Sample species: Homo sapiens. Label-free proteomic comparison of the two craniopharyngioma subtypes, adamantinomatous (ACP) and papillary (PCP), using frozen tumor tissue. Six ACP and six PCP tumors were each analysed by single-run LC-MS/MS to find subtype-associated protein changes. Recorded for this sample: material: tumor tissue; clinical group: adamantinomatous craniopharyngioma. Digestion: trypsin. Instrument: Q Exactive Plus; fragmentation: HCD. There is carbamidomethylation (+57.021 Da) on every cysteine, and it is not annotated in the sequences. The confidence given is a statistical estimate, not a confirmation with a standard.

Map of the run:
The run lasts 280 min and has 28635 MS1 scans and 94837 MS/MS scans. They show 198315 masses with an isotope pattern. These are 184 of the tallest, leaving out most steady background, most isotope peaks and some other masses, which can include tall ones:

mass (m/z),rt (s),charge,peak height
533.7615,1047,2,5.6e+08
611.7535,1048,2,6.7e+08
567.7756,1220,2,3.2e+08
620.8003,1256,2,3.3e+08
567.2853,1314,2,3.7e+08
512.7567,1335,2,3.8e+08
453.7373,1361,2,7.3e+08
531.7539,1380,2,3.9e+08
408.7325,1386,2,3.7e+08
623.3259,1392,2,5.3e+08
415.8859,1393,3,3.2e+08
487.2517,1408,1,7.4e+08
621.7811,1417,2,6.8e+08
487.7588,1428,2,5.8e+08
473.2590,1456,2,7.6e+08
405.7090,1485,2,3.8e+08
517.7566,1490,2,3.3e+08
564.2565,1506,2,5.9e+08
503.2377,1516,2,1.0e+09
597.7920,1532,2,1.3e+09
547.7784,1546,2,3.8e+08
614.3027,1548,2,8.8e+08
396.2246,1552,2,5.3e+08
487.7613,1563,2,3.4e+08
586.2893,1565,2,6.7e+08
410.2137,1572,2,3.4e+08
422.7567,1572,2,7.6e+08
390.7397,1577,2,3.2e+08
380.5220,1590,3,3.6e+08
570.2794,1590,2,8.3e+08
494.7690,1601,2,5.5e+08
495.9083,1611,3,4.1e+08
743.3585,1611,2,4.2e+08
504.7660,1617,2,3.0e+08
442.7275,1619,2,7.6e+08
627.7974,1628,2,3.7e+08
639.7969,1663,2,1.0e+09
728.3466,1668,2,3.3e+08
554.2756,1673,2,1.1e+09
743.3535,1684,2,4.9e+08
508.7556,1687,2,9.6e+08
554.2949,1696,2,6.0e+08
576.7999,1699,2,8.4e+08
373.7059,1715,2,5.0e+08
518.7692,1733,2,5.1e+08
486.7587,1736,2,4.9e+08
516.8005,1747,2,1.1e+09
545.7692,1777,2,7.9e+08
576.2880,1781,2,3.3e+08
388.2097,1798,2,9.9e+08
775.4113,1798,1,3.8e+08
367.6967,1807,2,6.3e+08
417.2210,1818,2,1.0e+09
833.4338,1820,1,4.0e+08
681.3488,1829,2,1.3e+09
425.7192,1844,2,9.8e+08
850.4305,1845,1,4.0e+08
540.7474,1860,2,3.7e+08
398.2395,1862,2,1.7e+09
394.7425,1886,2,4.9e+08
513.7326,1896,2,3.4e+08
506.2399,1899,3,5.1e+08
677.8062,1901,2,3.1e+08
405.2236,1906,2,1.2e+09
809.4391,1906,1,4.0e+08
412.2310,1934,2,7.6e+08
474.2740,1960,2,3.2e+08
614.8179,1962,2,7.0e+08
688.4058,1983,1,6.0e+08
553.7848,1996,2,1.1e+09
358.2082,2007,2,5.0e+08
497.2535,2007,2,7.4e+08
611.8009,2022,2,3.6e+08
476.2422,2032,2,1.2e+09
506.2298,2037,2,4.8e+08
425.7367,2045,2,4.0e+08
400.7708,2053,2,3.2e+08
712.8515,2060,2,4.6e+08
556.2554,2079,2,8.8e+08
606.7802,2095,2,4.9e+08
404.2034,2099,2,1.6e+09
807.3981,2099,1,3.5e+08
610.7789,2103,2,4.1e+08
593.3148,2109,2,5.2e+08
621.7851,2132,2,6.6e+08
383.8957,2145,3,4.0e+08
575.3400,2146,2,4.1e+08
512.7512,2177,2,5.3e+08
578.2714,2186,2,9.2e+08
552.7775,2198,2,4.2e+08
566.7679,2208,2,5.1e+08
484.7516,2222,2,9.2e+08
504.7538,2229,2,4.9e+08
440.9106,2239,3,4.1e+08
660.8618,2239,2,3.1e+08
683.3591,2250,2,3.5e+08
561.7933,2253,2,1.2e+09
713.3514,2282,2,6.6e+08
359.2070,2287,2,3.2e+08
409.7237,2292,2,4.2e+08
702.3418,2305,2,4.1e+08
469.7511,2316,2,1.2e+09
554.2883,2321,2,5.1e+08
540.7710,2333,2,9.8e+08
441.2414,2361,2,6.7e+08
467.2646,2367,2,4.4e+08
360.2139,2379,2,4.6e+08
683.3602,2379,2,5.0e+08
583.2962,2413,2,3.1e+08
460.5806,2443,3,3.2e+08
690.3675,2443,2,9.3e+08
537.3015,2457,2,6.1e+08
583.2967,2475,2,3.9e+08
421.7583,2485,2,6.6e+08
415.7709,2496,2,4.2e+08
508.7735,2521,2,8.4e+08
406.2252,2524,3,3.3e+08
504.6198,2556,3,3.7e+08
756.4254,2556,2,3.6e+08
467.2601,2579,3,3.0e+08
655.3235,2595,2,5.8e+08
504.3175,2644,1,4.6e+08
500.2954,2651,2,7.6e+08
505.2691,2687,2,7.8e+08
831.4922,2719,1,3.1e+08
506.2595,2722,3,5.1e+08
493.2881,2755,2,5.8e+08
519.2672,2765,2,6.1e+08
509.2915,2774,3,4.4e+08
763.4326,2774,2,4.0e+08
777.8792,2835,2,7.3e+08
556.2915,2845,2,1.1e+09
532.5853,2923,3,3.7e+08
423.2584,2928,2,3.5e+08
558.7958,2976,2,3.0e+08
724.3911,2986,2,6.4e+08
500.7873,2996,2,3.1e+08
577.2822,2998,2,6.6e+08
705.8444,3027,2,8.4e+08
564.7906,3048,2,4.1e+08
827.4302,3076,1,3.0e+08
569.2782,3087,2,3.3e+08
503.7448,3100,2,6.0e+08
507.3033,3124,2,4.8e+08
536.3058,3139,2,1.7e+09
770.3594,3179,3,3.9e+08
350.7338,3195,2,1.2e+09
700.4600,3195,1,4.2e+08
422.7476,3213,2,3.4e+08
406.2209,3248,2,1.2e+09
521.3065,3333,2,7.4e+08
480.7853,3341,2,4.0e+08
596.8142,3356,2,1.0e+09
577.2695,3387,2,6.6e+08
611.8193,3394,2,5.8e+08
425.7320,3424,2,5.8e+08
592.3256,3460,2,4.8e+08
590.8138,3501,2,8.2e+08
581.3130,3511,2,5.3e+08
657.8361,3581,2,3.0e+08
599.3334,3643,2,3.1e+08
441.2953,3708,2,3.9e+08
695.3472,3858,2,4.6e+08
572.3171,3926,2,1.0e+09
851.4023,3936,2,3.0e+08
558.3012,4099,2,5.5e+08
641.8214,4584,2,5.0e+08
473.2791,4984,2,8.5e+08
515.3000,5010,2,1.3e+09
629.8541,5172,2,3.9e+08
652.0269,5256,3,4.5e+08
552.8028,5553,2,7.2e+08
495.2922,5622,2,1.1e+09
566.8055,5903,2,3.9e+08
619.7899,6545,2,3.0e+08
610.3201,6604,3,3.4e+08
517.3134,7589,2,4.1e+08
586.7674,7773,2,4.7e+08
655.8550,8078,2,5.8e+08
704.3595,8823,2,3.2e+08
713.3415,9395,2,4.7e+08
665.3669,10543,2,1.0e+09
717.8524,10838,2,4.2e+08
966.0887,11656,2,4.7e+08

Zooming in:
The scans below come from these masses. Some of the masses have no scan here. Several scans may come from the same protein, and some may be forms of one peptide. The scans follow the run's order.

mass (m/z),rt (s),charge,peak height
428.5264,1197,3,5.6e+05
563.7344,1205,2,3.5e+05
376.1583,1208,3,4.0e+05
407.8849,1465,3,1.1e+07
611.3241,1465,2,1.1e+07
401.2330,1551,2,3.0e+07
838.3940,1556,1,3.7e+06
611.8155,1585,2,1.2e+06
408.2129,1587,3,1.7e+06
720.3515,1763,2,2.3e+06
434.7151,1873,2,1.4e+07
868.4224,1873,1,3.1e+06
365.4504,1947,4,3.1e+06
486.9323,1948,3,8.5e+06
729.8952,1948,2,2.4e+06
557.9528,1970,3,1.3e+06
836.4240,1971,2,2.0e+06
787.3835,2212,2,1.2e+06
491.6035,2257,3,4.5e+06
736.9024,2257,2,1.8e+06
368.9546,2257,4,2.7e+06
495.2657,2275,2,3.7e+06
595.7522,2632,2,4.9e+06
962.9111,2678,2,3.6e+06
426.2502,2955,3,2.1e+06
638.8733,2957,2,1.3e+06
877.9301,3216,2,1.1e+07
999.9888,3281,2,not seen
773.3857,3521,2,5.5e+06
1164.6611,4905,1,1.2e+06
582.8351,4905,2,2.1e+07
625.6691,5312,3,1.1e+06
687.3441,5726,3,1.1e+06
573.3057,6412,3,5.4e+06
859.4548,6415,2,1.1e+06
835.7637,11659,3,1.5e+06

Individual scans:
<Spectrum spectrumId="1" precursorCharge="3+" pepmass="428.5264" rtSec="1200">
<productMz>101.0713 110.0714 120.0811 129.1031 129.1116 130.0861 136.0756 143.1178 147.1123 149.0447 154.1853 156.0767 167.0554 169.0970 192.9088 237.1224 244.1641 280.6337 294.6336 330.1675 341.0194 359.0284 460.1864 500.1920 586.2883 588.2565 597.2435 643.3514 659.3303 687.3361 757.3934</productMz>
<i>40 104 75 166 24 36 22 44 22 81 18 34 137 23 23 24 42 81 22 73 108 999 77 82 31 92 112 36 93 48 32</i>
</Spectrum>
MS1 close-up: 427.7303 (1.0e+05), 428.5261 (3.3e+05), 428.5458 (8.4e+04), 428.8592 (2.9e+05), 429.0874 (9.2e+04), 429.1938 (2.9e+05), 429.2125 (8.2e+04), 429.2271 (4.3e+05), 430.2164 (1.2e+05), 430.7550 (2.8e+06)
Peak annotations:
m/z 129.1031: y1-H2O
m/z 659.3303: b5
m/z 500.1920: y8^2+
m/z 280.6337: b4^2+
m/z 330.1675: b5^2+
m/z 130.0861: y1-NH3
m/z 129.1116: imm. R
m/z 147.1123: y1
Possible identities: {"KRCN[Deamidated]VSDEM[Oxidation]K": 0.50, "anything else": 0.50}
Source protein: A-kinase anchor protein 6 (AKAP6, Q13023), if the peptide is right

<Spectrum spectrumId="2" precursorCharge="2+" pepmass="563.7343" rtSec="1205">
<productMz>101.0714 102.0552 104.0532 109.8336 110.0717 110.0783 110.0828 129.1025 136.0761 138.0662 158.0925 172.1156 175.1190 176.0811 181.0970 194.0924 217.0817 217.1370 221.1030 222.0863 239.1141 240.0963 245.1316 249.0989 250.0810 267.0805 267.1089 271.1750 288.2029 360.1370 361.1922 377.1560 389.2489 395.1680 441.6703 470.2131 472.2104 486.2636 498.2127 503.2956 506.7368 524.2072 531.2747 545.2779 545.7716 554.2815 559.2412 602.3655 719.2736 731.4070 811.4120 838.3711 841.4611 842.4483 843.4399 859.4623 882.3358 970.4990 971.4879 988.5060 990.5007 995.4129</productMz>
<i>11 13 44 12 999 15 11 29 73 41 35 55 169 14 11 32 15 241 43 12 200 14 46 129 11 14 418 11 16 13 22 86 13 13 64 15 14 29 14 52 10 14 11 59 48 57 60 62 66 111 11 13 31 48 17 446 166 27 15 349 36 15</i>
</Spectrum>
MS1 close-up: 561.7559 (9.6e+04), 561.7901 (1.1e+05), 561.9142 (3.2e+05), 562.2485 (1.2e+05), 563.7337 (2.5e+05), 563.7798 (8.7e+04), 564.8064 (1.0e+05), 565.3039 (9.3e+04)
Peak annotations:
m/z 110.0717: imm. H
m/z 217.1370: a2
m/z 175.1190: y1
m/z 882.3358: y6
m/z 136.0761: imm. Y
m/z 719.2736: y5
m/z 441.6703: y6^2+
m/z 559.2412: y4
m/z 245.1316: b2
m/z 104.0532: imm. M
m/z 158.0925: y1-NH3
m/z 995.4129: y7
m/z 498.2127: y7^2+
m/z 472.2104: y3
m/z 360.1370: y5^2+
Possible identities: {"MIYCSHCR": 0.99}
Source protein: Glypican-4 (GPC4, O75487)

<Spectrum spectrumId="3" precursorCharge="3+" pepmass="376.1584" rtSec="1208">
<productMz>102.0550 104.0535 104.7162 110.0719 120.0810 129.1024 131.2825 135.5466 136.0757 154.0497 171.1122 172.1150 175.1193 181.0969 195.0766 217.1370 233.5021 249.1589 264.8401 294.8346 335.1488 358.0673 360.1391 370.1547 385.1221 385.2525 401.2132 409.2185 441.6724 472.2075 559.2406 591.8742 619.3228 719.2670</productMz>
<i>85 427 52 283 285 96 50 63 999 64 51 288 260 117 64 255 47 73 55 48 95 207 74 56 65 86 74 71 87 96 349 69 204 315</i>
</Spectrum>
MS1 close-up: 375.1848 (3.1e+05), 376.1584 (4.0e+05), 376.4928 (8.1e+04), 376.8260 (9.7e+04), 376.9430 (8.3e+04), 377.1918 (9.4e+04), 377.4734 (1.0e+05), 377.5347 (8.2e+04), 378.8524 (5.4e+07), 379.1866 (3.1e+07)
Same neutral mass as scan 2, in a different charge state and at about the same time. The peaks in common include that scan's y1, y3, y4, y5, y5^2+ and y6^2+.
Peak annotations:
m/z 136.0757: imm. Y
m/z 104.0535: imm. M
m/z 559.2406: y4
m/z 719.2670: y5
m/z 110.0719: imm. H
m/z 175.1193: y1
m/z 217.1370: a2
m/z 472.2075: y3
m/z 335.1488: y2
m/z 441.6724: y6^2+
m/z 360.1391: y5^2+
m/z 370.1547: precursor-H2O^3+
Possible identities: {"MIYCSHCR": 0.99}
Source protein: Glypican-4 (GPC4, O75487)

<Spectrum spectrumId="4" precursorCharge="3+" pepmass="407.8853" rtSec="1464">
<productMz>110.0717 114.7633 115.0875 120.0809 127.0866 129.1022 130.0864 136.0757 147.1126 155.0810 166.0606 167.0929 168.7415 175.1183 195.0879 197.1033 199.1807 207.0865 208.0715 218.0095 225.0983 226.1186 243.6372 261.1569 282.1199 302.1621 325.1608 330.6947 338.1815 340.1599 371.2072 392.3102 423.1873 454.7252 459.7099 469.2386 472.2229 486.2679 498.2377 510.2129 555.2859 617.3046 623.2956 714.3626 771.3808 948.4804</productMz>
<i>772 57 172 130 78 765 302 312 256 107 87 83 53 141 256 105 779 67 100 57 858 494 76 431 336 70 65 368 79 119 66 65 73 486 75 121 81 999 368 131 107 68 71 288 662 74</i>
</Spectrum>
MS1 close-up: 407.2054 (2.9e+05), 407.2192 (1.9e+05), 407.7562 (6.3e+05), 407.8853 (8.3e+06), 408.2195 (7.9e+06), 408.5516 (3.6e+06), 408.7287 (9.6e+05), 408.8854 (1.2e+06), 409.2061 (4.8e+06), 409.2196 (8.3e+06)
Peak annotations:
m/z 486.2679: y4
m/z 225.0983: internal SH
m/z 199.1807: a2
m/z 110.0717: imm. H
m/z 129.1022: y1-H2O
m/z 771.3808: y7
m/z 226.1186: internal PQ
m/z 454.7252: y8^2+
m/z 261.1569: y2
m/z 498.2377: y9^2+
m/z 282.1199: internal SHG
m/z 130.0864: y1-NH3
m/z 714.3626: y6
m/z 147.1126: y1
m/z 195.0879: internal HG
m/z 469.2386: y4-NH3
m/z 340.1599: internal PQN
m/z 155.0810: internal GP
m/z 197.1033: internal SH-CO
m/z 167.0929: internal HG-CO
m/z 338.1815: internal ISH
m/z 127.0866: internal GP-CO
m/z 243.6372: y4^2+
m/z 617.3046: y5
m/z 207.0865: internal SH-H2O
Possible identities: {"LISHGPMPQNK": 0.99}
Source protein: Ameloblastin (AMBN, Q9NP70)

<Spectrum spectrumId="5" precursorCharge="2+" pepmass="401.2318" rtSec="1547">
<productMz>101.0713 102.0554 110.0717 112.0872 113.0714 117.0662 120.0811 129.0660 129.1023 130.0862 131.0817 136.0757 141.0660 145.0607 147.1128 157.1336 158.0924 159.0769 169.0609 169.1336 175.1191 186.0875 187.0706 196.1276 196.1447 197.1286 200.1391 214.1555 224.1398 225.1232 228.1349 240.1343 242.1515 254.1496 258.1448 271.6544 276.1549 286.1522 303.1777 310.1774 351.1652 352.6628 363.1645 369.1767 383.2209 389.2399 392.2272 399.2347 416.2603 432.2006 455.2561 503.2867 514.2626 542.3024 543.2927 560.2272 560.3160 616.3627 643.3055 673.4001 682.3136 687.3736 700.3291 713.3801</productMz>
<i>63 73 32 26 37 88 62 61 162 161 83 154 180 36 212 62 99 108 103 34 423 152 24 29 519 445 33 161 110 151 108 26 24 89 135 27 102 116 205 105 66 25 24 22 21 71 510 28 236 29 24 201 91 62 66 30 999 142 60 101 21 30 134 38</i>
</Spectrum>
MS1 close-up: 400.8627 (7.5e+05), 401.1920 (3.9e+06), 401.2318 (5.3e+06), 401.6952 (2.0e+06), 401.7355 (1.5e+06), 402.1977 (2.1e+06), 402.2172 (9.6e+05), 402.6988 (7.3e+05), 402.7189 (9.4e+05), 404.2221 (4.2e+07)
Peak annotations:
m/z 560.3160: y5
m/z 392.2272: precursor-H2O^2+
m/z 175.1191: y1
m/z 416.2603: y3
m/z 303.1777: y2
m/z 214.1555: a2
m/z 225.1232: b2-NH3
m/z 258.1448: internal LGS
m/z 286.1522: y2-NH3
m/z 224.1398: b2-H2O
m/z 673.4001: y6
m/z 158.0924: y1-NH3
m/z 117.0662: internal GS-CO
m/z 543.2927: y5-NH3
m/z 101.0713: a1
m/z 542.3024: y5-H2O
m/z 145.0607: internal GS
m/z 399.2347: y3-NH3
m/z 271.6544: y5-H2O^2+
m/z 240.1343: internal LGS-H2O
m/z 112.0872: imm. R-NH3
m/z 242.1515: b2
m/z 369.1767: b4-NH3
Possible identities: {"QLGSLQR": 0.99}
Source protein: Ameloblastin (AMBN, Q9NP70)

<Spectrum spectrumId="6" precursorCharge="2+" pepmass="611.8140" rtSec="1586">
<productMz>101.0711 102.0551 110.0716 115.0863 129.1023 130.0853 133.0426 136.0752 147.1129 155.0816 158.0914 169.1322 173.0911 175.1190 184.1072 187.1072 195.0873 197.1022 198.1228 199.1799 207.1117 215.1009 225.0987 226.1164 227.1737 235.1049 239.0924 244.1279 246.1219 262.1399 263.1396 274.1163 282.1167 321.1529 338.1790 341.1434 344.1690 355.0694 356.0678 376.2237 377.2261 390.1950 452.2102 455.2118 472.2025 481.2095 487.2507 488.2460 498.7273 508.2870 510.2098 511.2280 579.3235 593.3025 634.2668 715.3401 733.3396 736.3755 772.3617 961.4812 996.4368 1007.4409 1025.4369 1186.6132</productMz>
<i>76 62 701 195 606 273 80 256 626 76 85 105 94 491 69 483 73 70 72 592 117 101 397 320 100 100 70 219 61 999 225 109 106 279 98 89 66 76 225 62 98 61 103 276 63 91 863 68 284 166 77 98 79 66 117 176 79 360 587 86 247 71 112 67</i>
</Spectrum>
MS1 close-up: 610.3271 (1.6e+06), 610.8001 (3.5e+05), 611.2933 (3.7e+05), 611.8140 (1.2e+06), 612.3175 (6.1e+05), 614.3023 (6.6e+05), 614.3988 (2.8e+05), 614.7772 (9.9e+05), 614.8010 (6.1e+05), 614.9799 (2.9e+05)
Relative to scan 4, this peptide measures about 0.98 Da heavier. Shared peaks include scan 4's y1. Moved by the same mass, divided by the ion's charge: scan 4's y2 to 262.1399, y4 to 487.2507, y6 to 715.3401, y7 to 772.3617, y8^2+ to 455.2118.
Peak annotations:
m/z 262.1399: y2
m/z 487.2507: y4
m/z 110.0716: imm. H
m/z 147.1129: y1
m/z 129.1023: y1-H2O
m/z 199.1799: a2
m/z 772.3617: y7
m/z 225.0987: internal SH
m/z 736.3755: b7
m/z 226.1164: internal PQ
m/z 498.7273: y9^2+
m/z 455.2118: y8^2+
m/z 130.0853: y1-NH3
m/z 996.4368: y9
m/z 244.1279: y2-H2O
m/z 715.3401: y6
m/z 508.2870: b5
m/z 282.1167: internal SHG
m/z 227.1737: b2
m/z 338.1790: internal ISH
m/z 341.1434: internal PQN[Deamidated]
m/z 961.4812: b9
m/z 101.0711: imm. Q
m/z 155.0816: internal GP
m/z 195.0873: internal HG
m/z 198.1228: internal PQ-CO
m/z 197.1022: internal SH-CO
m/z 390.1950: y3
Possible identities: {"LISHGPMPQN[Deamidated]K": 0.99}
Source protein: Ameloblastin (AMBN, Q9NP70)

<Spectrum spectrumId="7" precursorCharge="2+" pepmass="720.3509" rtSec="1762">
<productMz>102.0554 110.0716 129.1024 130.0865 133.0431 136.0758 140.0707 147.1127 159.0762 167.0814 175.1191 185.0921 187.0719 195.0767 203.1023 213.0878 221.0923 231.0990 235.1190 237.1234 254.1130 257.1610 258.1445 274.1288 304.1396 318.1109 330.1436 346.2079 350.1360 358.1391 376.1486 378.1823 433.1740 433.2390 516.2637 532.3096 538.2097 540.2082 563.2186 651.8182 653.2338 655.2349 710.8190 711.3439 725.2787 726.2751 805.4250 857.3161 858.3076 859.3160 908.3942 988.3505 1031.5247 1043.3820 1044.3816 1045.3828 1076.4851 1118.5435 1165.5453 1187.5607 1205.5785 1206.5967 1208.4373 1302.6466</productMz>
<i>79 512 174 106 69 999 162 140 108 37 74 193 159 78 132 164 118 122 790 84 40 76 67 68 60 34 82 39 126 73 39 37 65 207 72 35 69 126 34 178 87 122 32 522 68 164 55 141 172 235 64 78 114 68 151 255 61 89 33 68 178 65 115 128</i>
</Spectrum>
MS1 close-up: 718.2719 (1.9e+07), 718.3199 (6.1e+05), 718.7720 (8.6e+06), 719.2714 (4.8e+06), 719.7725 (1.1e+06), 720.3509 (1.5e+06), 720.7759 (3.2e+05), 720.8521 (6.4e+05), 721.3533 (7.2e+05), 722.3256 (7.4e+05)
Peak annotations:
m/z 235.1190: b2
m/z 711.3439: precursor-H2O^2+
m/z 110.0716: imm. H
m/z 433.2390: y4
m/z 1205.5785: y11
m/z 651.8182: y12^2+
m/z 129.1024: y1-H2O
m/z 147.1127: y1
m/z 1302.6466: y12
m/z 1031.5247: y9
m/z 130.0865: y1-NH3
m/z 1118.5435: y10
m/z 102.0554: imm. E
m/z 257.1610: y2-H2O
m/z 516.2637: y9^2+
m/z 133.0431: imm. C(cam)
m/z 1187.5607: y11-H2O
m/z 258.1445: y2-NH3
m/z 908.3942: b8
m/z 1076.4851: b10-H2O
m/z 304.1396: b3-H2O
m/z 805.4250: y7
m/z 346.2079: y3
m/z 532.3096: y5
m/z 1165.5453: b11
Possible identities: {"HPSSPECLVSAQK": 0.99}
Source protein: Nuclear mitotic apparatus protein 1 (NUMA1, Q14980)

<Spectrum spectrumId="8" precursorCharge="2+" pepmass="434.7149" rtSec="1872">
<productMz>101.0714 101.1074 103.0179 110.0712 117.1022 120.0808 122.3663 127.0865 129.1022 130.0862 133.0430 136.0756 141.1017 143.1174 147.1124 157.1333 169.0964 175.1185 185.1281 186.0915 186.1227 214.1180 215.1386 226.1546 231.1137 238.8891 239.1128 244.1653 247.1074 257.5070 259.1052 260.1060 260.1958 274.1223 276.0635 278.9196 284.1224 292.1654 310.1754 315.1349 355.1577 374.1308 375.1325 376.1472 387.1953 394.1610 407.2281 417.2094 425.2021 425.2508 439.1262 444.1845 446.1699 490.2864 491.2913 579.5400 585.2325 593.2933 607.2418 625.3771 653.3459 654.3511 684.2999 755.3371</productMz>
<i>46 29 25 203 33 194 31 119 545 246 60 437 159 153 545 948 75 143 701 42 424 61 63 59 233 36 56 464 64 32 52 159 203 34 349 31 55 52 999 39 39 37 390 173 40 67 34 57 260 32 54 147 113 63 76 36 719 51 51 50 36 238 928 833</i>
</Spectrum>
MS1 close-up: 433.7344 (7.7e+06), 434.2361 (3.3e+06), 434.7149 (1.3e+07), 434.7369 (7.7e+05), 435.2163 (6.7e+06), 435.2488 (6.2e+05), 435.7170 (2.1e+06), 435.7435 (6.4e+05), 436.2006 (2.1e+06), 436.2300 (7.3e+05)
Peak annotations:
m/z 310.1754: y2
m/z 157.1333: a2
m/z 684.2999: y5
m/z 755.3371: y6
m/z 585.2325: y4
m/z 185.1281: b2
m/z 129.1022: y1-H2O
m/z 147.1124: y1
m/z 136.0756: imm. Y
m/z 375.1325: internal VCD
m/z 276.0635: internal CD
m/z 425.2021: y3
m/z 130.0862: y1-NH3
m/z 260.1060: internal VC
m/z 446.1699: internal AVCD
m/z 133.0430: imm. C(cam)
m/z 439.1262: internal CDY
m/z 292.1654: y2-H2O
m/z 101.1074: imm. K
Possible identities: {"LAVCDYK": 0.99}
Source protein: Plectin (PLEC, Q15149)

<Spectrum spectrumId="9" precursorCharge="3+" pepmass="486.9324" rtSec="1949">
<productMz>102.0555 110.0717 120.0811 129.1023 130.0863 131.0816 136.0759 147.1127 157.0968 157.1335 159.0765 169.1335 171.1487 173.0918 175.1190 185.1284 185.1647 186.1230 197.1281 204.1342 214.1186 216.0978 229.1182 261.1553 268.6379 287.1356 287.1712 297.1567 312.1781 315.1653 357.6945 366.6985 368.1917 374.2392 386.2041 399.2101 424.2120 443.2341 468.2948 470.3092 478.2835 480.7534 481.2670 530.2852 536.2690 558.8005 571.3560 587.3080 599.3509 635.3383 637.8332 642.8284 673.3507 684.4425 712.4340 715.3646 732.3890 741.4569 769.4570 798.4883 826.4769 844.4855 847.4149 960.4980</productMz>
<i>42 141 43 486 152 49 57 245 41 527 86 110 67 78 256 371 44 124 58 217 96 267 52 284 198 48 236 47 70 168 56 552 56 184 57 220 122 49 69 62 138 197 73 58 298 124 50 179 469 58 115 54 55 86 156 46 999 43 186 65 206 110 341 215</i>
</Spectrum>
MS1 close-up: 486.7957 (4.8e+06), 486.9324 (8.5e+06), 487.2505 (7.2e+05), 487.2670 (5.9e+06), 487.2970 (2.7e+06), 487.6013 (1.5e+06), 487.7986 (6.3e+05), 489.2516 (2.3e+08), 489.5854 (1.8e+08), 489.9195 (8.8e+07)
Peak annotations:
m/z 732.3890: y6
m/z 366.6985: y6^2+
m/z 157.1335: a2
m/z 129.1023: internal GV-CO
m/z 185.1284: b2
m/z 847.4149: y7
m/z 536.2690: y4
m/z 216.0978: internal TGG
m/z 175.1190: y1
m/z 399.2101: y3
m/z 960.4980: y8
m/z 268.6379: y4^2+
m/z 480.7534: y8^2+
m/z 587.3080: y11^2+
m/z 315.1653: internal TGGV
m/z 110.0717: imm. H
m/z 558.8005: y10^2+
m/z 424.2120: y7^2+
m/z 637.8332: y12^2+
m/z 169.1335: internal PV-CO
m/z 214.1186: internal GGV
m/z 159.0765: internal TG
m/z 173.0918: internal AT
m/z 312.1781: y2
m/z 197.1281: internal PV
m/z 530.2852: y9^2+
m/z 635.3383: y5
m/z 357.6945: y6-H2O^2+
m/z 673.3507: y13^2+
m/z 229.1182: internal ID
m/z 131.0816: internal TG-CO
m/z 287.1356: internal ATGG
m/z 715.3646: y6-NH3
m/z 157.0968: internal GV
Possible identities: {"IATGGVIDPVHSHR": 0.99}
Source protein: Plectin (PLEC, Q15149) (or a close relative)

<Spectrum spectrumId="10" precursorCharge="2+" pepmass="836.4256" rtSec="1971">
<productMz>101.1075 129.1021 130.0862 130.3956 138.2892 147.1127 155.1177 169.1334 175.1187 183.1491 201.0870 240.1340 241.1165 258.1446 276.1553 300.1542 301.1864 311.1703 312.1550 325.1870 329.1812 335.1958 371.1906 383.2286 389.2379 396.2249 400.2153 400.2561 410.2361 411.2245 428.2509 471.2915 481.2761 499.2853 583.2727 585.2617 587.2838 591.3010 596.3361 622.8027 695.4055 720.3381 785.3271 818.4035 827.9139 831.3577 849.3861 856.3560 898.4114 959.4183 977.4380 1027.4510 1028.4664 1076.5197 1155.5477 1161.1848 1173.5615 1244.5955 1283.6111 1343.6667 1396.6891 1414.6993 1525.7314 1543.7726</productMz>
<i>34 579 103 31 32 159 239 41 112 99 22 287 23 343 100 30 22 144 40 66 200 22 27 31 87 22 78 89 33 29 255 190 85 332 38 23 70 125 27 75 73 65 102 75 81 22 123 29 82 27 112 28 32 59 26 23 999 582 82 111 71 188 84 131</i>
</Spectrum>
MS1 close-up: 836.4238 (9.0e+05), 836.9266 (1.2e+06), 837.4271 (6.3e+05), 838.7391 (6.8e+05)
Peak annotations:
m/z 1173.5615: y10
m/z 1244.5955: y11
m/z 129.1021: y1-H2O
m/z 258.1446: b2
m/z 499.2853: b5
m/z 240.1340: b2-H2O
m/z 428.2509: b4
m/z 329.1812: b3
m/z 471.2915: a5
m/z 1414.6993: y13
m/z 147.1127: y1
m/z 311.1703: b3-H2O
m/z 591.3010: y5
m/z 849.3861: y7
m/z 977.4380: y8
m/z 1343.6667: y12
m/z 130.0862: y1-NH3
m/z 276.1553: y2
m/z 400.2561: a4
m/z 389.2379: y3
m/z 481.2761: b5-H2O
m/z 1525.7314: b14
m/z 1283.6111: b12
m/z 827.9139: precursor-NH3^2+
m/z 622.8027: y11^2+
m/z 695.4055: b7
m/z 1396.6891: b13
m/z 587.2838: y10^2+
m/z 325.1870: internal PVQ
m/z 720.3381: y6
m/z 1076.5197: y9
m/z 312.1550: b3-NH3
m/z 583.2727: internal PVQEE
m/z 101.1075: a1
m/z 410.2361: b4-H2O
m/z 300.1542: internal EAV
m/z 411.2245: b4-NH3
m/z 959.4183: y8-H2O
m/z 371.1906: internal EAVA
m/z 596.3361: b6
m/z 1155.5477: y10-H2O
m/z 241.1165: b2-NH3
m/z 201.0870: internal EA
m/z 301.1864: a3
m/z 396.2249: internal APVQ
Possible identities: {"KEAVAPVQEESDLEK": 0.99}
Source protein: Cytoplasmic dynein 1 intermediate chain 2 (DYNC1I2, Q13409)

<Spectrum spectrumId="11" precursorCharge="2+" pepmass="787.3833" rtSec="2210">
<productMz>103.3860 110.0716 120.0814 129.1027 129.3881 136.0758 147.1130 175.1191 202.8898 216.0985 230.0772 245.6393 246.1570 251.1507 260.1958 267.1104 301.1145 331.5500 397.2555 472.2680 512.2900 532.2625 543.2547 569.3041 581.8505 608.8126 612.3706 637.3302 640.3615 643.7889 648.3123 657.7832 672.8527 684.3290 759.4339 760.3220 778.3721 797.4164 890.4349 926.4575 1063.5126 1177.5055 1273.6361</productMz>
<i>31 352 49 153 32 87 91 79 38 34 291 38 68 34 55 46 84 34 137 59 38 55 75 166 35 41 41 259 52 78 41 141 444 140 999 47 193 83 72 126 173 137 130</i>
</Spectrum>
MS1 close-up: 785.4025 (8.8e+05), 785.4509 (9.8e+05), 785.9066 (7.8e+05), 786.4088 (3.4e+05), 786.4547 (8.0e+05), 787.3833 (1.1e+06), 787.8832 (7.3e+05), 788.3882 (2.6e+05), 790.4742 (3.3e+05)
Peak annotations:
m/z 672.8527: y12^2+
m/z 110.0716: imm. H
m/z 230.0772: b2
m/z 637.3302: y11^2+
m/z 778.3721: precursor-H2O^2+
m/z 1063.5126: y9
m/z 569.3041: y5
m/z 129.1027: y1-H2O
m/z 657.7832: b12^2+
m/z 684.3290: y6
m/z 1177.5055: b11
m/z 397.2555: y3
m/z 926.4575: y8
m/z 147.1130: y1
m/z 301.1145: b3
m/z 797.4164: y7
m/z 890.4349: b8
m/z 260.1958: y2
m/z 532.2625: y9^2+
m/z 760.3220: b7-NH3
m/z 267.1104: internal HE
m/z 648.3123: b6
m/z 251.1507: internal LH
Possible identities: {"NDAPLHEIN[Deamidated]GDHLK": 0.99}
Source protein: Glypican-4 (GPC4, O75487)

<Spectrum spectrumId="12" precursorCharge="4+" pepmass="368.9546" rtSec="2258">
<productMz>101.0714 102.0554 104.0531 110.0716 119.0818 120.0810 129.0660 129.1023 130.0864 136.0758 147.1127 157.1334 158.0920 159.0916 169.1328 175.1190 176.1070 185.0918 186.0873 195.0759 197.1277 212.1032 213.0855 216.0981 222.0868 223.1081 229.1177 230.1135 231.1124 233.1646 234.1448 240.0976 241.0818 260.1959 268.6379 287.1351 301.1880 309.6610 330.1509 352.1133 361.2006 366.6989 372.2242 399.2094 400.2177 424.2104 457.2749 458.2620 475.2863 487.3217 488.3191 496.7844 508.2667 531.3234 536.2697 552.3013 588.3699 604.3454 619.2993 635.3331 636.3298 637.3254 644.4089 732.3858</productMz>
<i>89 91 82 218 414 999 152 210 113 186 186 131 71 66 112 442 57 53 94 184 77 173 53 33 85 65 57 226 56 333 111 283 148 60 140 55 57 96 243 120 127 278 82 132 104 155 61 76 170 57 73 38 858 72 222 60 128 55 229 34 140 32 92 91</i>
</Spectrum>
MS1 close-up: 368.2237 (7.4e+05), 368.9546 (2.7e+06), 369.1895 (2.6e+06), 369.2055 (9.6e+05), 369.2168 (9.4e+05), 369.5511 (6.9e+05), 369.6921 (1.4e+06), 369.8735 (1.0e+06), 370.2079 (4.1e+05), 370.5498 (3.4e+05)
Peak annotations:
m/z 175.1190: y1
m/z 366.6989: y6^2+
m/z 230.1135: internal ATG
m/z 536.2697: y4
m/z 110.0716: imm. H
m/z 212.1032: internal ATG-H2O
m/z 424.2104: y7^2+
m/z 636.3298: y12-NH3^2+
m/z 268.6379: y4^2+
m/z 399.2094: y3
m/z 157.1334: a2
m/z 400.2177: b5
m/z 309.6610: y5-NH3^2+
m/z 732.3858: y6
m/z 372.2242: a5
m/z 158.0920: y1-NH3
m/z 287.1351: internal ATGG
m/z 635.3331: y5
m/z 216.0981: internal TGG
Possible identities: {"IATGGIIDPVHSHR": 0.99}
Source protein: Plectin (PLEC, Q15149) (or a close relative)

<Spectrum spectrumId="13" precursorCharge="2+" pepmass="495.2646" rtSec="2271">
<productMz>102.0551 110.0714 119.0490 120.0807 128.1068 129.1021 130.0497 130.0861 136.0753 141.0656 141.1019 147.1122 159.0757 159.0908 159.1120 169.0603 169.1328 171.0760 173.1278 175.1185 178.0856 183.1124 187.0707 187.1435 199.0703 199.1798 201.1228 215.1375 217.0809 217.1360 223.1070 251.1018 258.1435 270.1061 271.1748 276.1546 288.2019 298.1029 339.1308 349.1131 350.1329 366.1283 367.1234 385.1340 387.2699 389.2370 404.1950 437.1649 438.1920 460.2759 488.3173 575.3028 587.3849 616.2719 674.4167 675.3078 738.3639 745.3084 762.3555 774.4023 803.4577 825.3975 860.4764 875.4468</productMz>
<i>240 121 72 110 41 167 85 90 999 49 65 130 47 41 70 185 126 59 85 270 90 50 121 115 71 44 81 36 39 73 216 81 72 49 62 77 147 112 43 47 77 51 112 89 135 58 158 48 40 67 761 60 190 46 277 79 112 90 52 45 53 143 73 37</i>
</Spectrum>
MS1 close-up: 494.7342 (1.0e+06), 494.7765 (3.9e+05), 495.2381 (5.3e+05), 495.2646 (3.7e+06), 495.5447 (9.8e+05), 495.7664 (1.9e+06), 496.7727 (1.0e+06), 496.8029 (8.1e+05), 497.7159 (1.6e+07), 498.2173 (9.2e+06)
Peak annotations:
m/z 488.3173: y4
m/z 674.4167: y6
m/z 175.1185: y1
m/z 102.0551: a1
m/z 587.3849: y5
m/z 169.0603: b2-H2O
m/z 288.2019: y2
m/z 387.2699: y3
m/z 187.0707: b2
m/z 298.1029: b3-H2O
m/z 385.1340: b4-H2O
m/z 860.4764: y8
m/z 271.1748: y2-NH3
m/z 803.4577: y7
m/z 159.0757: a2
Possible identities: {"EGESVTVLR": 0.99}
Source protein: RelA-associated inhibitor (PPP1R13L, Q8WUF5)

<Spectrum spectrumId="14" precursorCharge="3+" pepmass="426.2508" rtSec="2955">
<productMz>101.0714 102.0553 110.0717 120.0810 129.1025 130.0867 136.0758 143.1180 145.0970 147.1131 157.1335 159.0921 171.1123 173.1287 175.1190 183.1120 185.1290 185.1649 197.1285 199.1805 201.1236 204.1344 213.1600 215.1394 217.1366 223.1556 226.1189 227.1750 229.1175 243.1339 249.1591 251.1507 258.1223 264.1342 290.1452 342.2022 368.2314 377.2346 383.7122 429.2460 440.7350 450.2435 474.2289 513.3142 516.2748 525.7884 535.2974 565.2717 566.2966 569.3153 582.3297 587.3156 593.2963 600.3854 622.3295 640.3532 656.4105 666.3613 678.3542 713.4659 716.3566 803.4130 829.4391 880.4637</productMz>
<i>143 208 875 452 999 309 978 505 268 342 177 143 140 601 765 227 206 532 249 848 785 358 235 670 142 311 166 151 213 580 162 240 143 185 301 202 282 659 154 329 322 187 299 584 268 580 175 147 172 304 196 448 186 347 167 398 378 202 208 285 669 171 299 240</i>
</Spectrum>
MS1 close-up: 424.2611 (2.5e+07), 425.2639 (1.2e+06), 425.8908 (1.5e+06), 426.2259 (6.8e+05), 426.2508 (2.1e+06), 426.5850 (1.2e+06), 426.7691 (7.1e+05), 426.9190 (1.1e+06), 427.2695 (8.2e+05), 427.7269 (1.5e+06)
Peak annotations:
m/z 129.1025: y1-H2O
m/z 110.0717: imm. H
m/z 199.1805: a2
m/z 525.7884: y11^2+
m/z 204.1344: y2
m/z 147.1131: y1
m/z 429.2460: y4
m/z 440.7350: y9^2+
m/z 130.0867: y1-NH3
m/z 516.2748: y5
m/z 880.4637: y9
m/z 582.3297: y12^2+
m/z 383.7122: y7^2+
m/z 227.1750: b2
m/z 101.0714: imm. Q
Possible identities: {"LLGIGGHLSPQGK": 0.99}
Source protein: Cadherin EGF LAG seven-pass G-type receptor 2 (CELSR2, Q9HCU4)

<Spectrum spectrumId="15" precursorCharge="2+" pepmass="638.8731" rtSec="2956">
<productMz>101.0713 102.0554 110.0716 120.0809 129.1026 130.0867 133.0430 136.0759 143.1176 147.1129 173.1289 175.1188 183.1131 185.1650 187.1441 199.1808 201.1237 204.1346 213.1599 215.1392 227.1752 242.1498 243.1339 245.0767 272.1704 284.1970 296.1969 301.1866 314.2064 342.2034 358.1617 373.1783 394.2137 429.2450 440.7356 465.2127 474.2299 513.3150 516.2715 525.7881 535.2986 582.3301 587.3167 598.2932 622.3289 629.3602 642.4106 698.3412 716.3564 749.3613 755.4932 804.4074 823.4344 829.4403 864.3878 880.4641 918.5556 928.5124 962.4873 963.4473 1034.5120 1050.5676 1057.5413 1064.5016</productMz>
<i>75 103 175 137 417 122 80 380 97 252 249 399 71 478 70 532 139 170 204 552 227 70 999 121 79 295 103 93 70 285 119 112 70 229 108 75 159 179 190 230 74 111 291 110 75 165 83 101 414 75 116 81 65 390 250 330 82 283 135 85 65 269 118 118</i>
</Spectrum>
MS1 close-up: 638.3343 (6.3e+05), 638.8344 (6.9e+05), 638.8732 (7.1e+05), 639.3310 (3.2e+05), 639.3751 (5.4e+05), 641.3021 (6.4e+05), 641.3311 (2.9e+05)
Same neutral mass as scan 14, in a different charge state and at about the same time. Shared peaks include scan 14's b2, y1, y2, y4, y9, y9^2+, y11^2+ and y12^2+.
Peak annotations:
m/z 199.1808: a2
m/z 129.1026: y1-H2O
m/z 880.4641: y9
m/z 284.1970: b3
m/z 1050.5676: y11
m/z 147.1129: y1
m/z 525.7881: y11^2+
m/z 429.2450: y4
m/z 227.1752: b2
m/z 110.0716: imm. H
m/z 204.1346: y2
m/z 629.3602: y6
m/z 130.0867: y1-NH3
m/z 582.3301: y12^2+
m/z 440.7356: y9^2+
m/z 101.0713: imm. Q
m/z 823.4344: y8
Possible identities: {"LLGIGGHLSPQGK": 0.99}
Source protein: Cadherin EGF LAG seven-pass G-type receptor 2 (CELSR2, Q9HCU4)
Likely also present: VITVDGNICTGK [z=2] - b2 213.1599, b3 314.2064, y4 465.2127, y7 749.3613, y8 864.3878, y10 1064.5016

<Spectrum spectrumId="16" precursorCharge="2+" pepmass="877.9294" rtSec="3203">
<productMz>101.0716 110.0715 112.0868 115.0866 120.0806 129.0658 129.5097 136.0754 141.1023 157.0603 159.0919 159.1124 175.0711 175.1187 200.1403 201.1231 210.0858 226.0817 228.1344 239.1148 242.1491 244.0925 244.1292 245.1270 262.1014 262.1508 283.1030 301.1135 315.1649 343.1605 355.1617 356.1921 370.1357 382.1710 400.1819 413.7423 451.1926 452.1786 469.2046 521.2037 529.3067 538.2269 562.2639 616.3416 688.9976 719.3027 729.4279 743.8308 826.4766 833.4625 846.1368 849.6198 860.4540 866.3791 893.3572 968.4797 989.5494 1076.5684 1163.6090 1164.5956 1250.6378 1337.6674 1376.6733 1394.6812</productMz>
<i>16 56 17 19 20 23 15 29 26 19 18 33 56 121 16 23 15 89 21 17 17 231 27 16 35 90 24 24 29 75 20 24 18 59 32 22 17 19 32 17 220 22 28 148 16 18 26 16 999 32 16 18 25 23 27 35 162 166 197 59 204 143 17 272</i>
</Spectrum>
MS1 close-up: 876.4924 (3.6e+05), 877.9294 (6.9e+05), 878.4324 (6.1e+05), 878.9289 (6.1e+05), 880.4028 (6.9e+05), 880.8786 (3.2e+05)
Peak annotations:
m/z 826.4766: y8
m/z 1394.6812: y14
m/z 244.0925: b3-H2O
m/z 529.3067: y5
m/z 1250.6378: y12
m/z 1163.6090: y11
m/z 1076.5684: y10
m/z 989.5494: y9
m/z 616.3416: y6
m/z 1337.6674: y13
m/z 175.1187: y1
m/z 262.1508: y2
m/z 343.1605: b4-H2O
m/z 175.0711: b2
m/z 262.1014: b3
m/z 400.1819: b5-H2O
m/z 136.0754: imm. Y
m/z 244.1292: internal SVG
m/z 729.4279: y7
m/z 201.1231: internal IS
m/z 157.0603: b2-H2O
m/z 1376.6733: y14-H2O
m/z 112.0868: imm. R-NH3
m/z 245.1270: y2-NH3
Possible identities: {"SSSVGSSSSYPISPAVSR": 0.99}
Source protein: Plectin (PLEC, Q15149)

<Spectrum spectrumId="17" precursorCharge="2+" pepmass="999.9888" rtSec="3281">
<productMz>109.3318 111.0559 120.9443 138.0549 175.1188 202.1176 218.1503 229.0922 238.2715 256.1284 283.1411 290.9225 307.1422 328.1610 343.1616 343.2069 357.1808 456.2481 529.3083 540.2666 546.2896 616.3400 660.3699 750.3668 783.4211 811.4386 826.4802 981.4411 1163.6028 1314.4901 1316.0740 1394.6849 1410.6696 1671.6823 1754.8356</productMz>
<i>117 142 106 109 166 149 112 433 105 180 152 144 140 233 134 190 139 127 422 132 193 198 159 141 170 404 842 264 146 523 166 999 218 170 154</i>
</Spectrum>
Peak annotations:
m/z 1394.6849: y14
m/z 826.4802: y8
m/z 529.3083: y5
m/z 616.3400: y6
m/z 343.2069: y3-H2O
m/z 256.1284: internal SPA
m/z 175.1188: y1
m/z 1163.6028: y11
Possible identities: {"SRSSSVGSSSSYPISPAVSR with an M+1 precursor": 0.90}
Source protein: Plectin (PLEC, Q15149)

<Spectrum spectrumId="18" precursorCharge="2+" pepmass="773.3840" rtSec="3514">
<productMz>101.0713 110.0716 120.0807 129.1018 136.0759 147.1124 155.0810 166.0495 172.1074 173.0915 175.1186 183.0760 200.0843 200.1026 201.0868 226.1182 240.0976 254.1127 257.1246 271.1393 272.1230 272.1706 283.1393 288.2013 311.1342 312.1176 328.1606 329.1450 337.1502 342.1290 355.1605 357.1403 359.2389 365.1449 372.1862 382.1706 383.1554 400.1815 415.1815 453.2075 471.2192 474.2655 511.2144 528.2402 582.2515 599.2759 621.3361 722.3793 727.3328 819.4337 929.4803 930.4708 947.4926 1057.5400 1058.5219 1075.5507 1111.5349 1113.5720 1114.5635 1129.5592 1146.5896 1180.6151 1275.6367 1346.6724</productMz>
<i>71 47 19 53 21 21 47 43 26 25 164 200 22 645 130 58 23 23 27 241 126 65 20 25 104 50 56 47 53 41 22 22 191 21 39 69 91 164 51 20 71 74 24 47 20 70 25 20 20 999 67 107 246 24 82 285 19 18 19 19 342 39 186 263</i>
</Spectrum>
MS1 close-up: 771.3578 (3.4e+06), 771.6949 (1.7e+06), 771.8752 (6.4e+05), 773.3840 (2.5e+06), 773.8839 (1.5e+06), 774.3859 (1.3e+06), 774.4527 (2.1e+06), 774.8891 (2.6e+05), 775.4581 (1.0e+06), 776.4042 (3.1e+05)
Peak annotations:
m/z 819.4337: y7
m/z 200.1026: b2
m/z 1146.5896: y10
m/z 1075.5507: y9
m/z 1346.6724: y12
m/z 947.4926: y8
m/z 271.1393: b3
m/z 183.0760: b2-NH3
m/z 359.2389: y3
m/z 1275.6367: y11
m/z 400.1815: b4
m/z 175.1186: y1
m/z 201.0868: internal AE
m/z 272.1230: internal AEA
m/z 930.4708: y8-NH3
m/z 311.1342: internal QAE-H2O
m/z 383.1554: b4-NH3
m/z 1058.5219: y9-NH3
m/z 474.2655: y4
m/z 101.0713: imm. Q
m/z 471.2192: b5
m/z 599.2759: b6
m/z 382.1706: b4-H2O
m/z 929.4803: y8-H2O
m/z 226.1182: internal QP
m/z 328.1606: internal AQQ
m/z 329.1450: internal QAE
m/z 372.1862: a4
m/z 257.1246: internal QQ
m/z 172.1074: a2
m/z 173.0915: internal AE-CO
m/z 288.2013: y2
m/z 621.3361: y5
m/z 1057.5400: y9-H2O
m/z 254.1127: b3-NH3
m/z 582.2515: b6-NH3
m/z 453.2075: b5-H2O
m/z 727.3328: b7
m/z 722.3793: y6
m/z 1129.5592: y10-NH3
m/z 120.0807: imm. F
Possible identities: {"AQAEAQQPTFDALR": 0.99}
Source protein: Plectin (PLEC, Q15149)

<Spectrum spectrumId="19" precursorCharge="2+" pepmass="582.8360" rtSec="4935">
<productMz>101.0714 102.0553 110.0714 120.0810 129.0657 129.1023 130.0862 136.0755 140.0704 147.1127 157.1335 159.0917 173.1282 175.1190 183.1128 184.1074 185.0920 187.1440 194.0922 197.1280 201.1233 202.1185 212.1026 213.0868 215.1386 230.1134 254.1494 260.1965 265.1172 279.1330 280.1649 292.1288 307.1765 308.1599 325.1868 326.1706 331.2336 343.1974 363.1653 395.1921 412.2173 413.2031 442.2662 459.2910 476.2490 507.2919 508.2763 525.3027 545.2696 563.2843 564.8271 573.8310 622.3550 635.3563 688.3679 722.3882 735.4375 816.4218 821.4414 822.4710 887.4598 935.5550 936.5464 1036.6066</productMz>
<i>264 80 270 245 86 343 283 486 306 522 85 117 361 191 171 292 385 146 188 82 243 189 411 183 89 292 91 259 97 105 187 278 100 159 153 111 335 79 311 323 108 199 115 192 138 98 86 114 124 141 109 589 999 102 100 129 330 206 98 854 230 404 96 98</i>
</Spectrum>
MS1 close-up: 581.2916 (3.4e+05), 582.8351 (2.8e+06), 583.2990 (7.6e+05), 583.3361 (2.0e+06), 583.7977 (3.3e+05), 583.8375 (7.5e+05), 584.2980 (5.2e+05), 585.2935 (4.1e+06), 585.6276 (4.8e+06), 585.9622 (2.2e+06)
Peak annotations:
m/z 622.3550: y5
m/z 822.4710: y7
m/z 573.8310: precursor-H2O^2+
m/z 147.1127: y1
m/z 136.0755: imm. Y
m/z 212.1026: b2-H2O
m/z 935.5550: y8
m/z 173.1282: internal LS-CO
m/z 129.1023: y1-H2O
m/z 331.2336: y3
m/z 735.4375: y6
m/z 363.1653: internal YQA
m/z 230.1134: b2
m/z 130.0862: y1-NH3
m/z 292.1288: internal YQ
m/z 101.0714: a1
m/z 260.1965: y2
m/z 201.1233: internal LS
m/z 887.4598: b8-H2O
m/z 816.4218: b7-H2O
m/z 413.2031: b4-NH3
m/z 459.2910: y4
m/z 202.1185: a2
m/z 213.0868: b2-NH3
m/z 183.1128: internal LS-H2O
m/z 325.1868: b3-H2O
m/z 187.1440: internal TL-CO
m/z 476.2490: internal IYQA
m/z 442.2662: y4-NH3
m/z 525.3027: b5-H2O
m/z 326.1706: b3-NH3
m/z 412.2173: b4-H2O
m/z 688.3679: b6-H2O
m/z 1036.6066: y9
m/z 215.1386: internal TL
m/z 197.1280: internal TL-H2O
m/z 343.1974: b3
Possible identities: {"QTLSIYQALK": 0.99}
Source protein: Plectin (PLEC, Q15149)

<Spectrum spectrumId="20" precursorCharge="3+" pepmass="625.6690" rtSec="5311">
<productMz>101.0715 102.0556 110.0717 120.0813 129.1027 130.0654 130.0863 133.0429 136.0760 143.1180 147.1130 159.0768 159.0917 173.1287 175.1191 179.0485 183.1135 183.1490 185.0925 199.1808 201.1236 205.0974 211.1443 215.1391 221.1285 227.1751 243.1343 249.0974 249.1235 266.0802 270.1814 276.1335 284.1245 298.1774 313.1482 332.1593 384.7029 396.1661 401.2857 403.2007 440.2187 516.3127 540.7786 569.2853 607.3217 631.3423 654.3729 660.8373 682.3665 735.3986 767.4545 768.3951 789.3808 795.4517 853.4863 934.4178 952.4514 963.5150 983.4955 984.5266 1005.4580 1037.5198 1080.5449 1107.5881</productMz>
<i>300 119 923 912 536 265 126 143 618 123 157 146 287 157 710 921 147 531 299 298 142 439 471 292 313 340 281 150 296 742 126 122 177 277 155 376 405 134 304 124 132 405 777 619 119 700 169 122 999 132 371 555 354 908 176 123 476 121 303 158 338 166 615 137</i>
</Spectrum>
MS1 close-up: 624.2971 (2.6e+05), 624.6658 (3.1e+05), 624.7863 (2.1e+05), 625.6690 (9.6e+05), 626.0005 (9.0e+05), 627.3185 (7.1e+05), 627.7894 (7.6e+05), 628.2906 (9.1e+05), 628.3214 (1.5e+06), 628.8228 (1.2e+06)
Peak annotations:
m/z 682.3665: b5
m/z 110.0717: imm. H
m/z 795.4517: b6
m/z 540.7786: y9^2+
m/z 175.1191: y1
m/z 631.3423: y5
m/z 569.2853: b4
m/z 1080.5449: y9
m/z 768.3951: y6
m/z 384.7029: y6^2+
m/z 516.3127: y4
m/z 767.4545: a6
m/z 401.2857: y3
m/z 983.4955: y8
m/z 101.0715: imm. Q
m/z 159.0917: imm. W
m/z 298.1774: internal LPS
m/z 654.3729: a5
m/z 313.1482: internal PSQ
m/z 1107.5881: b9
m/z 440.2187: y7-NH3^2+
m/z 102.0556: imm. E
Possible identities: {"REPWLLPSQHN[Deamidated]DIIR": 0.99}
Source protein: Neutral alpha-glucosidase AB (GANAB, Q14697)

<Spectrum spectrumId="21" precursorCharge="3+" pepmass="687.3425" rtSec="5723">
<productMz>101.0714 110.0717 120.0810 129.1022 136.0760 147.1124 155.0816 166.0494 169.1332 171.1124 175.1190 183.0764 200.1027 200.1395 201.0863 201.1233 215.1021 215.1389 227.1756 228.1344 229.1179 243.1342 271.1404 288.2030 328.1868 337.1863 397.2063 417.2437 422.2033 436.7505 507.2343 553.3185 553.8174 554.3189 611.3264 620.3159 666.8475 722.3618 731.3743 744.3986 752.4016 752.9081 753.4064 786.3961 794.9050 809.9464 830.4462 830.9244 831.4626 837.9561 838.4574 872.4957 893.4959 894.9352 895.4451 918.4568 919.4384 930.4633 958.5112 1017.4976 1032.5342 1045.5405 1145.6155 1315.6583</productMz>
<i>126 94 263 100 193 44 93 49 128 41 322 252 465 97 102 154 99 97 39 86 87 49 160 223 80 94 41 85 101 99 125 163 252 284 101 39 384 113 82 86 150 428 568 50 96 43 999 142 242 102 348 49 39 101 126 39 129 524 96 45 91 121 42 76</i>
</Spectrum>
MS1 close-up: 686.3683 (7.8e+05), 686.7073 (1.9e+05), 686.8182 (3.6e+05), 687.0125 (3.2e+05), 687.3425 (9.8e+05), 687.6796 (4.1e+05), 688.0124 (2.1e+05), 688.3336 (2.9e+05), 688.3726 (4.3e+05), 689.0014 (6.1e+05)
Peak annotations:
m/z 930.4633: y16^2+
m/z 200.1027: b2
m/z 666.8475: y11^2+
m/z 175.1190: y1
m/z 120.0810: imm. F
m/z 183.0764: b2-NH3
m/z 288.2030: y2
m/z 271.1404: b3
m/z 101.0714: imm. Q
m/z 722.3618: y12-NH3^2+
m/z 436.7505: y7^2+
m/z 794.9050: y13^2+
m/z 417.2437: y3
m/z 1315.6583: y11-NH3
m/z 786.3961: y13-NH3^2+
m/z 872.4957: y7
Possible identities: {"AQAEAQQPTFDALRDELR with an M+1 precursor": 0.80, "AQAEAQQ[Deamidated]PTFDALRDELR": 0.05}
Source protein: Plectin (PLEC, Q15149)

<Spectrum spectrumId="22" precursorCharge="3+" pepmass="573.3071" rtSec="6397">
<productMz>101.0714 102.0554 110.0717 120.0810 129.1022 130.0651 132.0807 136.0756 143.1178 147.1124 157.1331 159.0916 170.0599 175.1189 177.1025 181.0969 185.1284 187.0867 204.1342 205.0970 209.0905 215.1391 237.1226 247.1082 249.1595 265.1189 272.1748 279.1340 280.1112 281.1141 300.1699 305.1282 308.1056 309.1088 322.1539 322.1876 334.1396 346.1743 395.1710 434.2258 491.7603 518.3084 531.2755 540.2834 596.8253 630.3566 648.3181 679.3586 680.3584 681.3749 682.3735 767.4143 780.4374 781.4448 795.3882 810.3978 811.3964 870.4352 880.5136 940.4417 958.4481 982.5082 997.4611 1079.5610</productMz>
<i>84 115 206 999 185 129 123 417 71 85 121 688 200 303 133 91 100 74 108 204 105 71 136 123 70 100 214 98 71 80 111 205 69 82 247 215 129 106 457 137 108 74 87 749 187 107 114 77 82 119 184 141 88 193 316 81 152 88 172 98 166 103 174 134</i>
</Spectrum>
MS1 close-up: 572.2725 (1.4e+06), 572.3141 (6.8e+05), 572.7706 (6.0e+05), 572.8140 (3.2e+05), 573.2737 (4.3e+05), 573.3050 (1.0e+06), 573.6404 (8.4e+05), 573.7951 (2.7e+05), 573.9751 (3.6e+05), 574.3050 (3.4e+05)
Peak annotations:
m/z 540.2834: y9^2+
m/z 159.0916: imm. W
m/z 395.1710: b3-H2O
m/z 175.1189: y1
m/z 110.0717: imm. H
m/z 596.8253: y10^2+
m/z 767.4143: y6
m/z 1079.5610: y9
m/z 102.0554: a1
m/z 491.7603: y8^2+
m/z 630.3566: y5
m/z 209.0905: b2-H2O
m/z 982.5082: y8
m/z 531.2755: y9-H2O^2+
m/z 101.0714: imm. Q
Possible identities: {"EPWLLPSQHNDIIR": 0.90}
Source protein: Neutral alpha-glucosidase AB (GANAB, Q14697)
Likely also present: WYFDVTEGK [z=2] - y1 147.1124, y2 204.1342, y4 434.2258, y6 648.3181, y7 795.3882, y8 958.4481

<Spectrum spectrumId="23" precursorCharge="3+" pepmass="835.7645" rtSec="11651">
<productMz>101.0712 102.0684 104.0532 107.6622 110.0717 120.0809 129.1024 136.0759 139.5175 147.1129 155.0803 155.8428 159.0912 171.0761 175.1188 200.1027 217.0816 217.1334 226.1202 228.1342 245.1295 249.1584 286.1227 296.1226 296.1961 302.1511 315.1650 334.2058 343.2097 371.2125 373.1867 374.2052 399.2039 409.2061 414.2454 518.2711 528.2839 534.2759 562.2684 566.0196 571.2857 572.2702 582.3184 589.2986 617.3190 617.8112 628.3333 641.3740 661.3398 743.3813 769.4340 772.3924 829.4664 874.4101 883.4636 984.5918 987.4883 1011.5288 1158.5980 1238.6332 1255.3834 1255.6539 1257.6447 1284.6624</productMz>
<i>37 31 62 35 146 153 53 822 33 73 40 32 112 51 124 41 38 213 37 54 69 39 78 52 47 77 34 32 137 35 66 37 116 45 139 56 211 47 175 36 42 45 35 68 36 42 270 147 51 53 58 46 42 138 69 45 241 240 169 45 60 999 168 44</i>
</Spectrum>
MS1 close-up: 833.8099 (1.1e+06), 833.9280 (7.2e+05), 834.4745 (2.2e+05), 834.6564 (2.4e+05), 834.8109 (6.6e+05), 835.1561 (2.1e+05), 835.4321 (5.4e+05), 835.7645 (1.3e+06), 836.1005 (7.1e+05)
Peak annotations:
m/z 1255.6539: y12
m/z 136.0759: imm. Y
m/z 628.3333: y12^2+
m/z 987.4883: b9
m/z 1011.5288: y10
m/z 528.2839: y5
m/z 562.2684: internal PGMLY
m/z 1158.5980: y11
m/z 120.0809: imm. F
m/z 641.3740: y6
m/z 414.2454: y4
m/z 874.4101: b8
m/z 343.2097: y3
m/z 175.1188: y1
m/z 399.2039: internal PGML
m/z 286.1227: internal PGM
m/z 302.1511: internal GML
m/z 883.4636: y8
m/z 245.1295: internal ML
m/z 589.2986: b5
m/z 373.1867: internal PFGA
m/z 104.0532: imm. M
m/z 769.4340: y7
m/z 228.1342: internal LN
m/z 743.3813: b7
m/z 296.1226: b3-NH3
m/z 661.3398: internal PGMLYV
m/z 1238.6332: y12-NH3
m/z 572.2702: b5-NH3
m/z 409.2061: b4-NH3
m/z 571.2857: b5-H2O
m/z 155.0803: internal PG
m/z 374.2052: internal PLY
m/z 101.0712: a1
Possible identities: {"QSPLYPGMLYVPFGANQLNAPAR with an M+1 precursor": 0.99}
Source protein: Ameloblastin (AMBN, Q9NP70)

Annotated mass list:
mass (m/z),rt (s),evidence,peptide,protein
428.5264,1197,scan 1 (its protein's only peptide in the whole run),KRCN[Deamidated]VSDEM[Oxidation]K (only a guess),"AKAP6, if the peptide is right (rests on one peptide)"
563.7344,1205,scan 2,MIYCSHCR,GPC4
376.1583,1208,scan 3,MIYCSHCR,GPC4
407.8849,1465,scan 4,LISHGPMPQNK,AMBN
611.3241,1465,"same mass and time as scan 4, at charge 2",LISHGPMPQNK,AMBN
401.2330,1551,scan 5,QLGSLQR,AMBN
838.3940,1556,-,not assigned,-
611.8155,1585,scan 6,LISHGPMPQN[Deamidated]K,AMBN
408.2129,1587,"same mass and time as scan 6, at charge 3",LISHGPMPQN[Deamidated]K,AMBN
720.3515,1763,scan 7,HPSSPECLVSAQK,NUMA1
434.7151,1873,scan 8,LAVCDYK,PLEC
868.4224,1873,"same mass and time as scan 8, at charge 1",LAVCDYK,PLEC
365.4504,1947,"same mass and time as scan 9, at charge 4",IATGGVIDPVHSHR,PLEC (or a close relative)
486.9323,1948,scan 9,IATGGVIDPVHSHR,PLEC (or a close relative)
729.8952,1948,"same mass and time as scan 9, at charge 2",IATGGVIDPVHSHR,PLEC (or a close relative)
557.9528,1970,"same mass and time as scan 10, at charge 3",KEAVAPVQEESDLEK,DYNC1I2
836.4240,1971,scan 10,KEAVAPVQEESDLEK,DYNC1I2
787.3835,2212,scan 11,NDAPLHEIN[Deamidated]GDHLK,GPC4
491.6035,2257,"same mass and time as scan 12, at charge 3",IATGGIIDPVHSHR,PLEC (or a close relative)
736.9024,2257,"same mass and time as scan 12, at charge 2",IATGGIIDPVHSHR,PLEC (or a close relative)
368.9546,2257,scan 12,IATGGIIDPVHSHR,PLEC (or a close relative)
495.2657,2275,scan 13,EGESVTVLR,PPP1R13L
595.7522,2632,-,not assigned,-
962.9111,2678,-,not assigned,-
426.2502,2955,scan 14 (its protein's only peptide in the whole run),LLGIGGHLSPQGK,CELSR2 (rests on one peptide)
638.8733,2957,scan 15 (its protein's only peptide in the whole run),LLGIGGHLSPQGK,CELSR2 (rests on one peptide)
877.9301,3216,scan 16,SSSVGSSSSYPISPAVSR,PLEC
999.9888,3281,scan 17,SRSSSVGSSSSYPISPAVSR with an M+1 precursor,PLEC
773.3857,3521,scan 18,AQAEAQQPTFDALR,PLEC
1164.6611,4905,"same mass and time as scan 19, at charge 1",QTLSIYQALK,PLEC
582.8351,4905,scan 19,QTLSIYQALK,PLEC
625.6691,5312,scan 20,REPWLLPSQHN[Deamidated]DIIR,GANAB
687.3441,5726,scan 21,AQAEAQQPTFDALRDELR with an M+1 precursor (uncertain),PLEC
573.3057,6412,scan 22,EPWLLPSQHNDIIR,GANAB
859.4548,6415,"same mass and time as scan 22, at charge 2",EPWLLPSQHNDIIR,GANAB
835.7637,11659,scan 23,QSPLYPGMLYVPFGANQLNAPAR with an M+1 precursor,AMBN

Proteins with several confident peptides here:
- Scans 2, 3 and 11: 2 peptides of Glypican-4 (GPC4, O75487). These scans cover residues 45-58 and 251-258 of its 556 residues.
- Scans 4, 5, 6 and 23: 3 peptides of Ameloblastin (AMBN, Q9NP70). These scans cover residues 49-55 and 223-256 of its 447 residues.
- Scans 8, 9, 12, 16, 17, 18, 19 and 21: 8 peptides of Plectin (PLEC, Q15149). These scans cover residues 947-953, 1274-1291, 2947-2960, 3606-3619, 3839-3848 and 4382-4401 of its 4684 residues. 2 of the peptides could also come from a close relative.
- Scans 20 and 22: 2 peptides of Neutral alpha-glucosidase AB (GANAB, Q14697). These scans cover residues 684-698 of its 944 residues.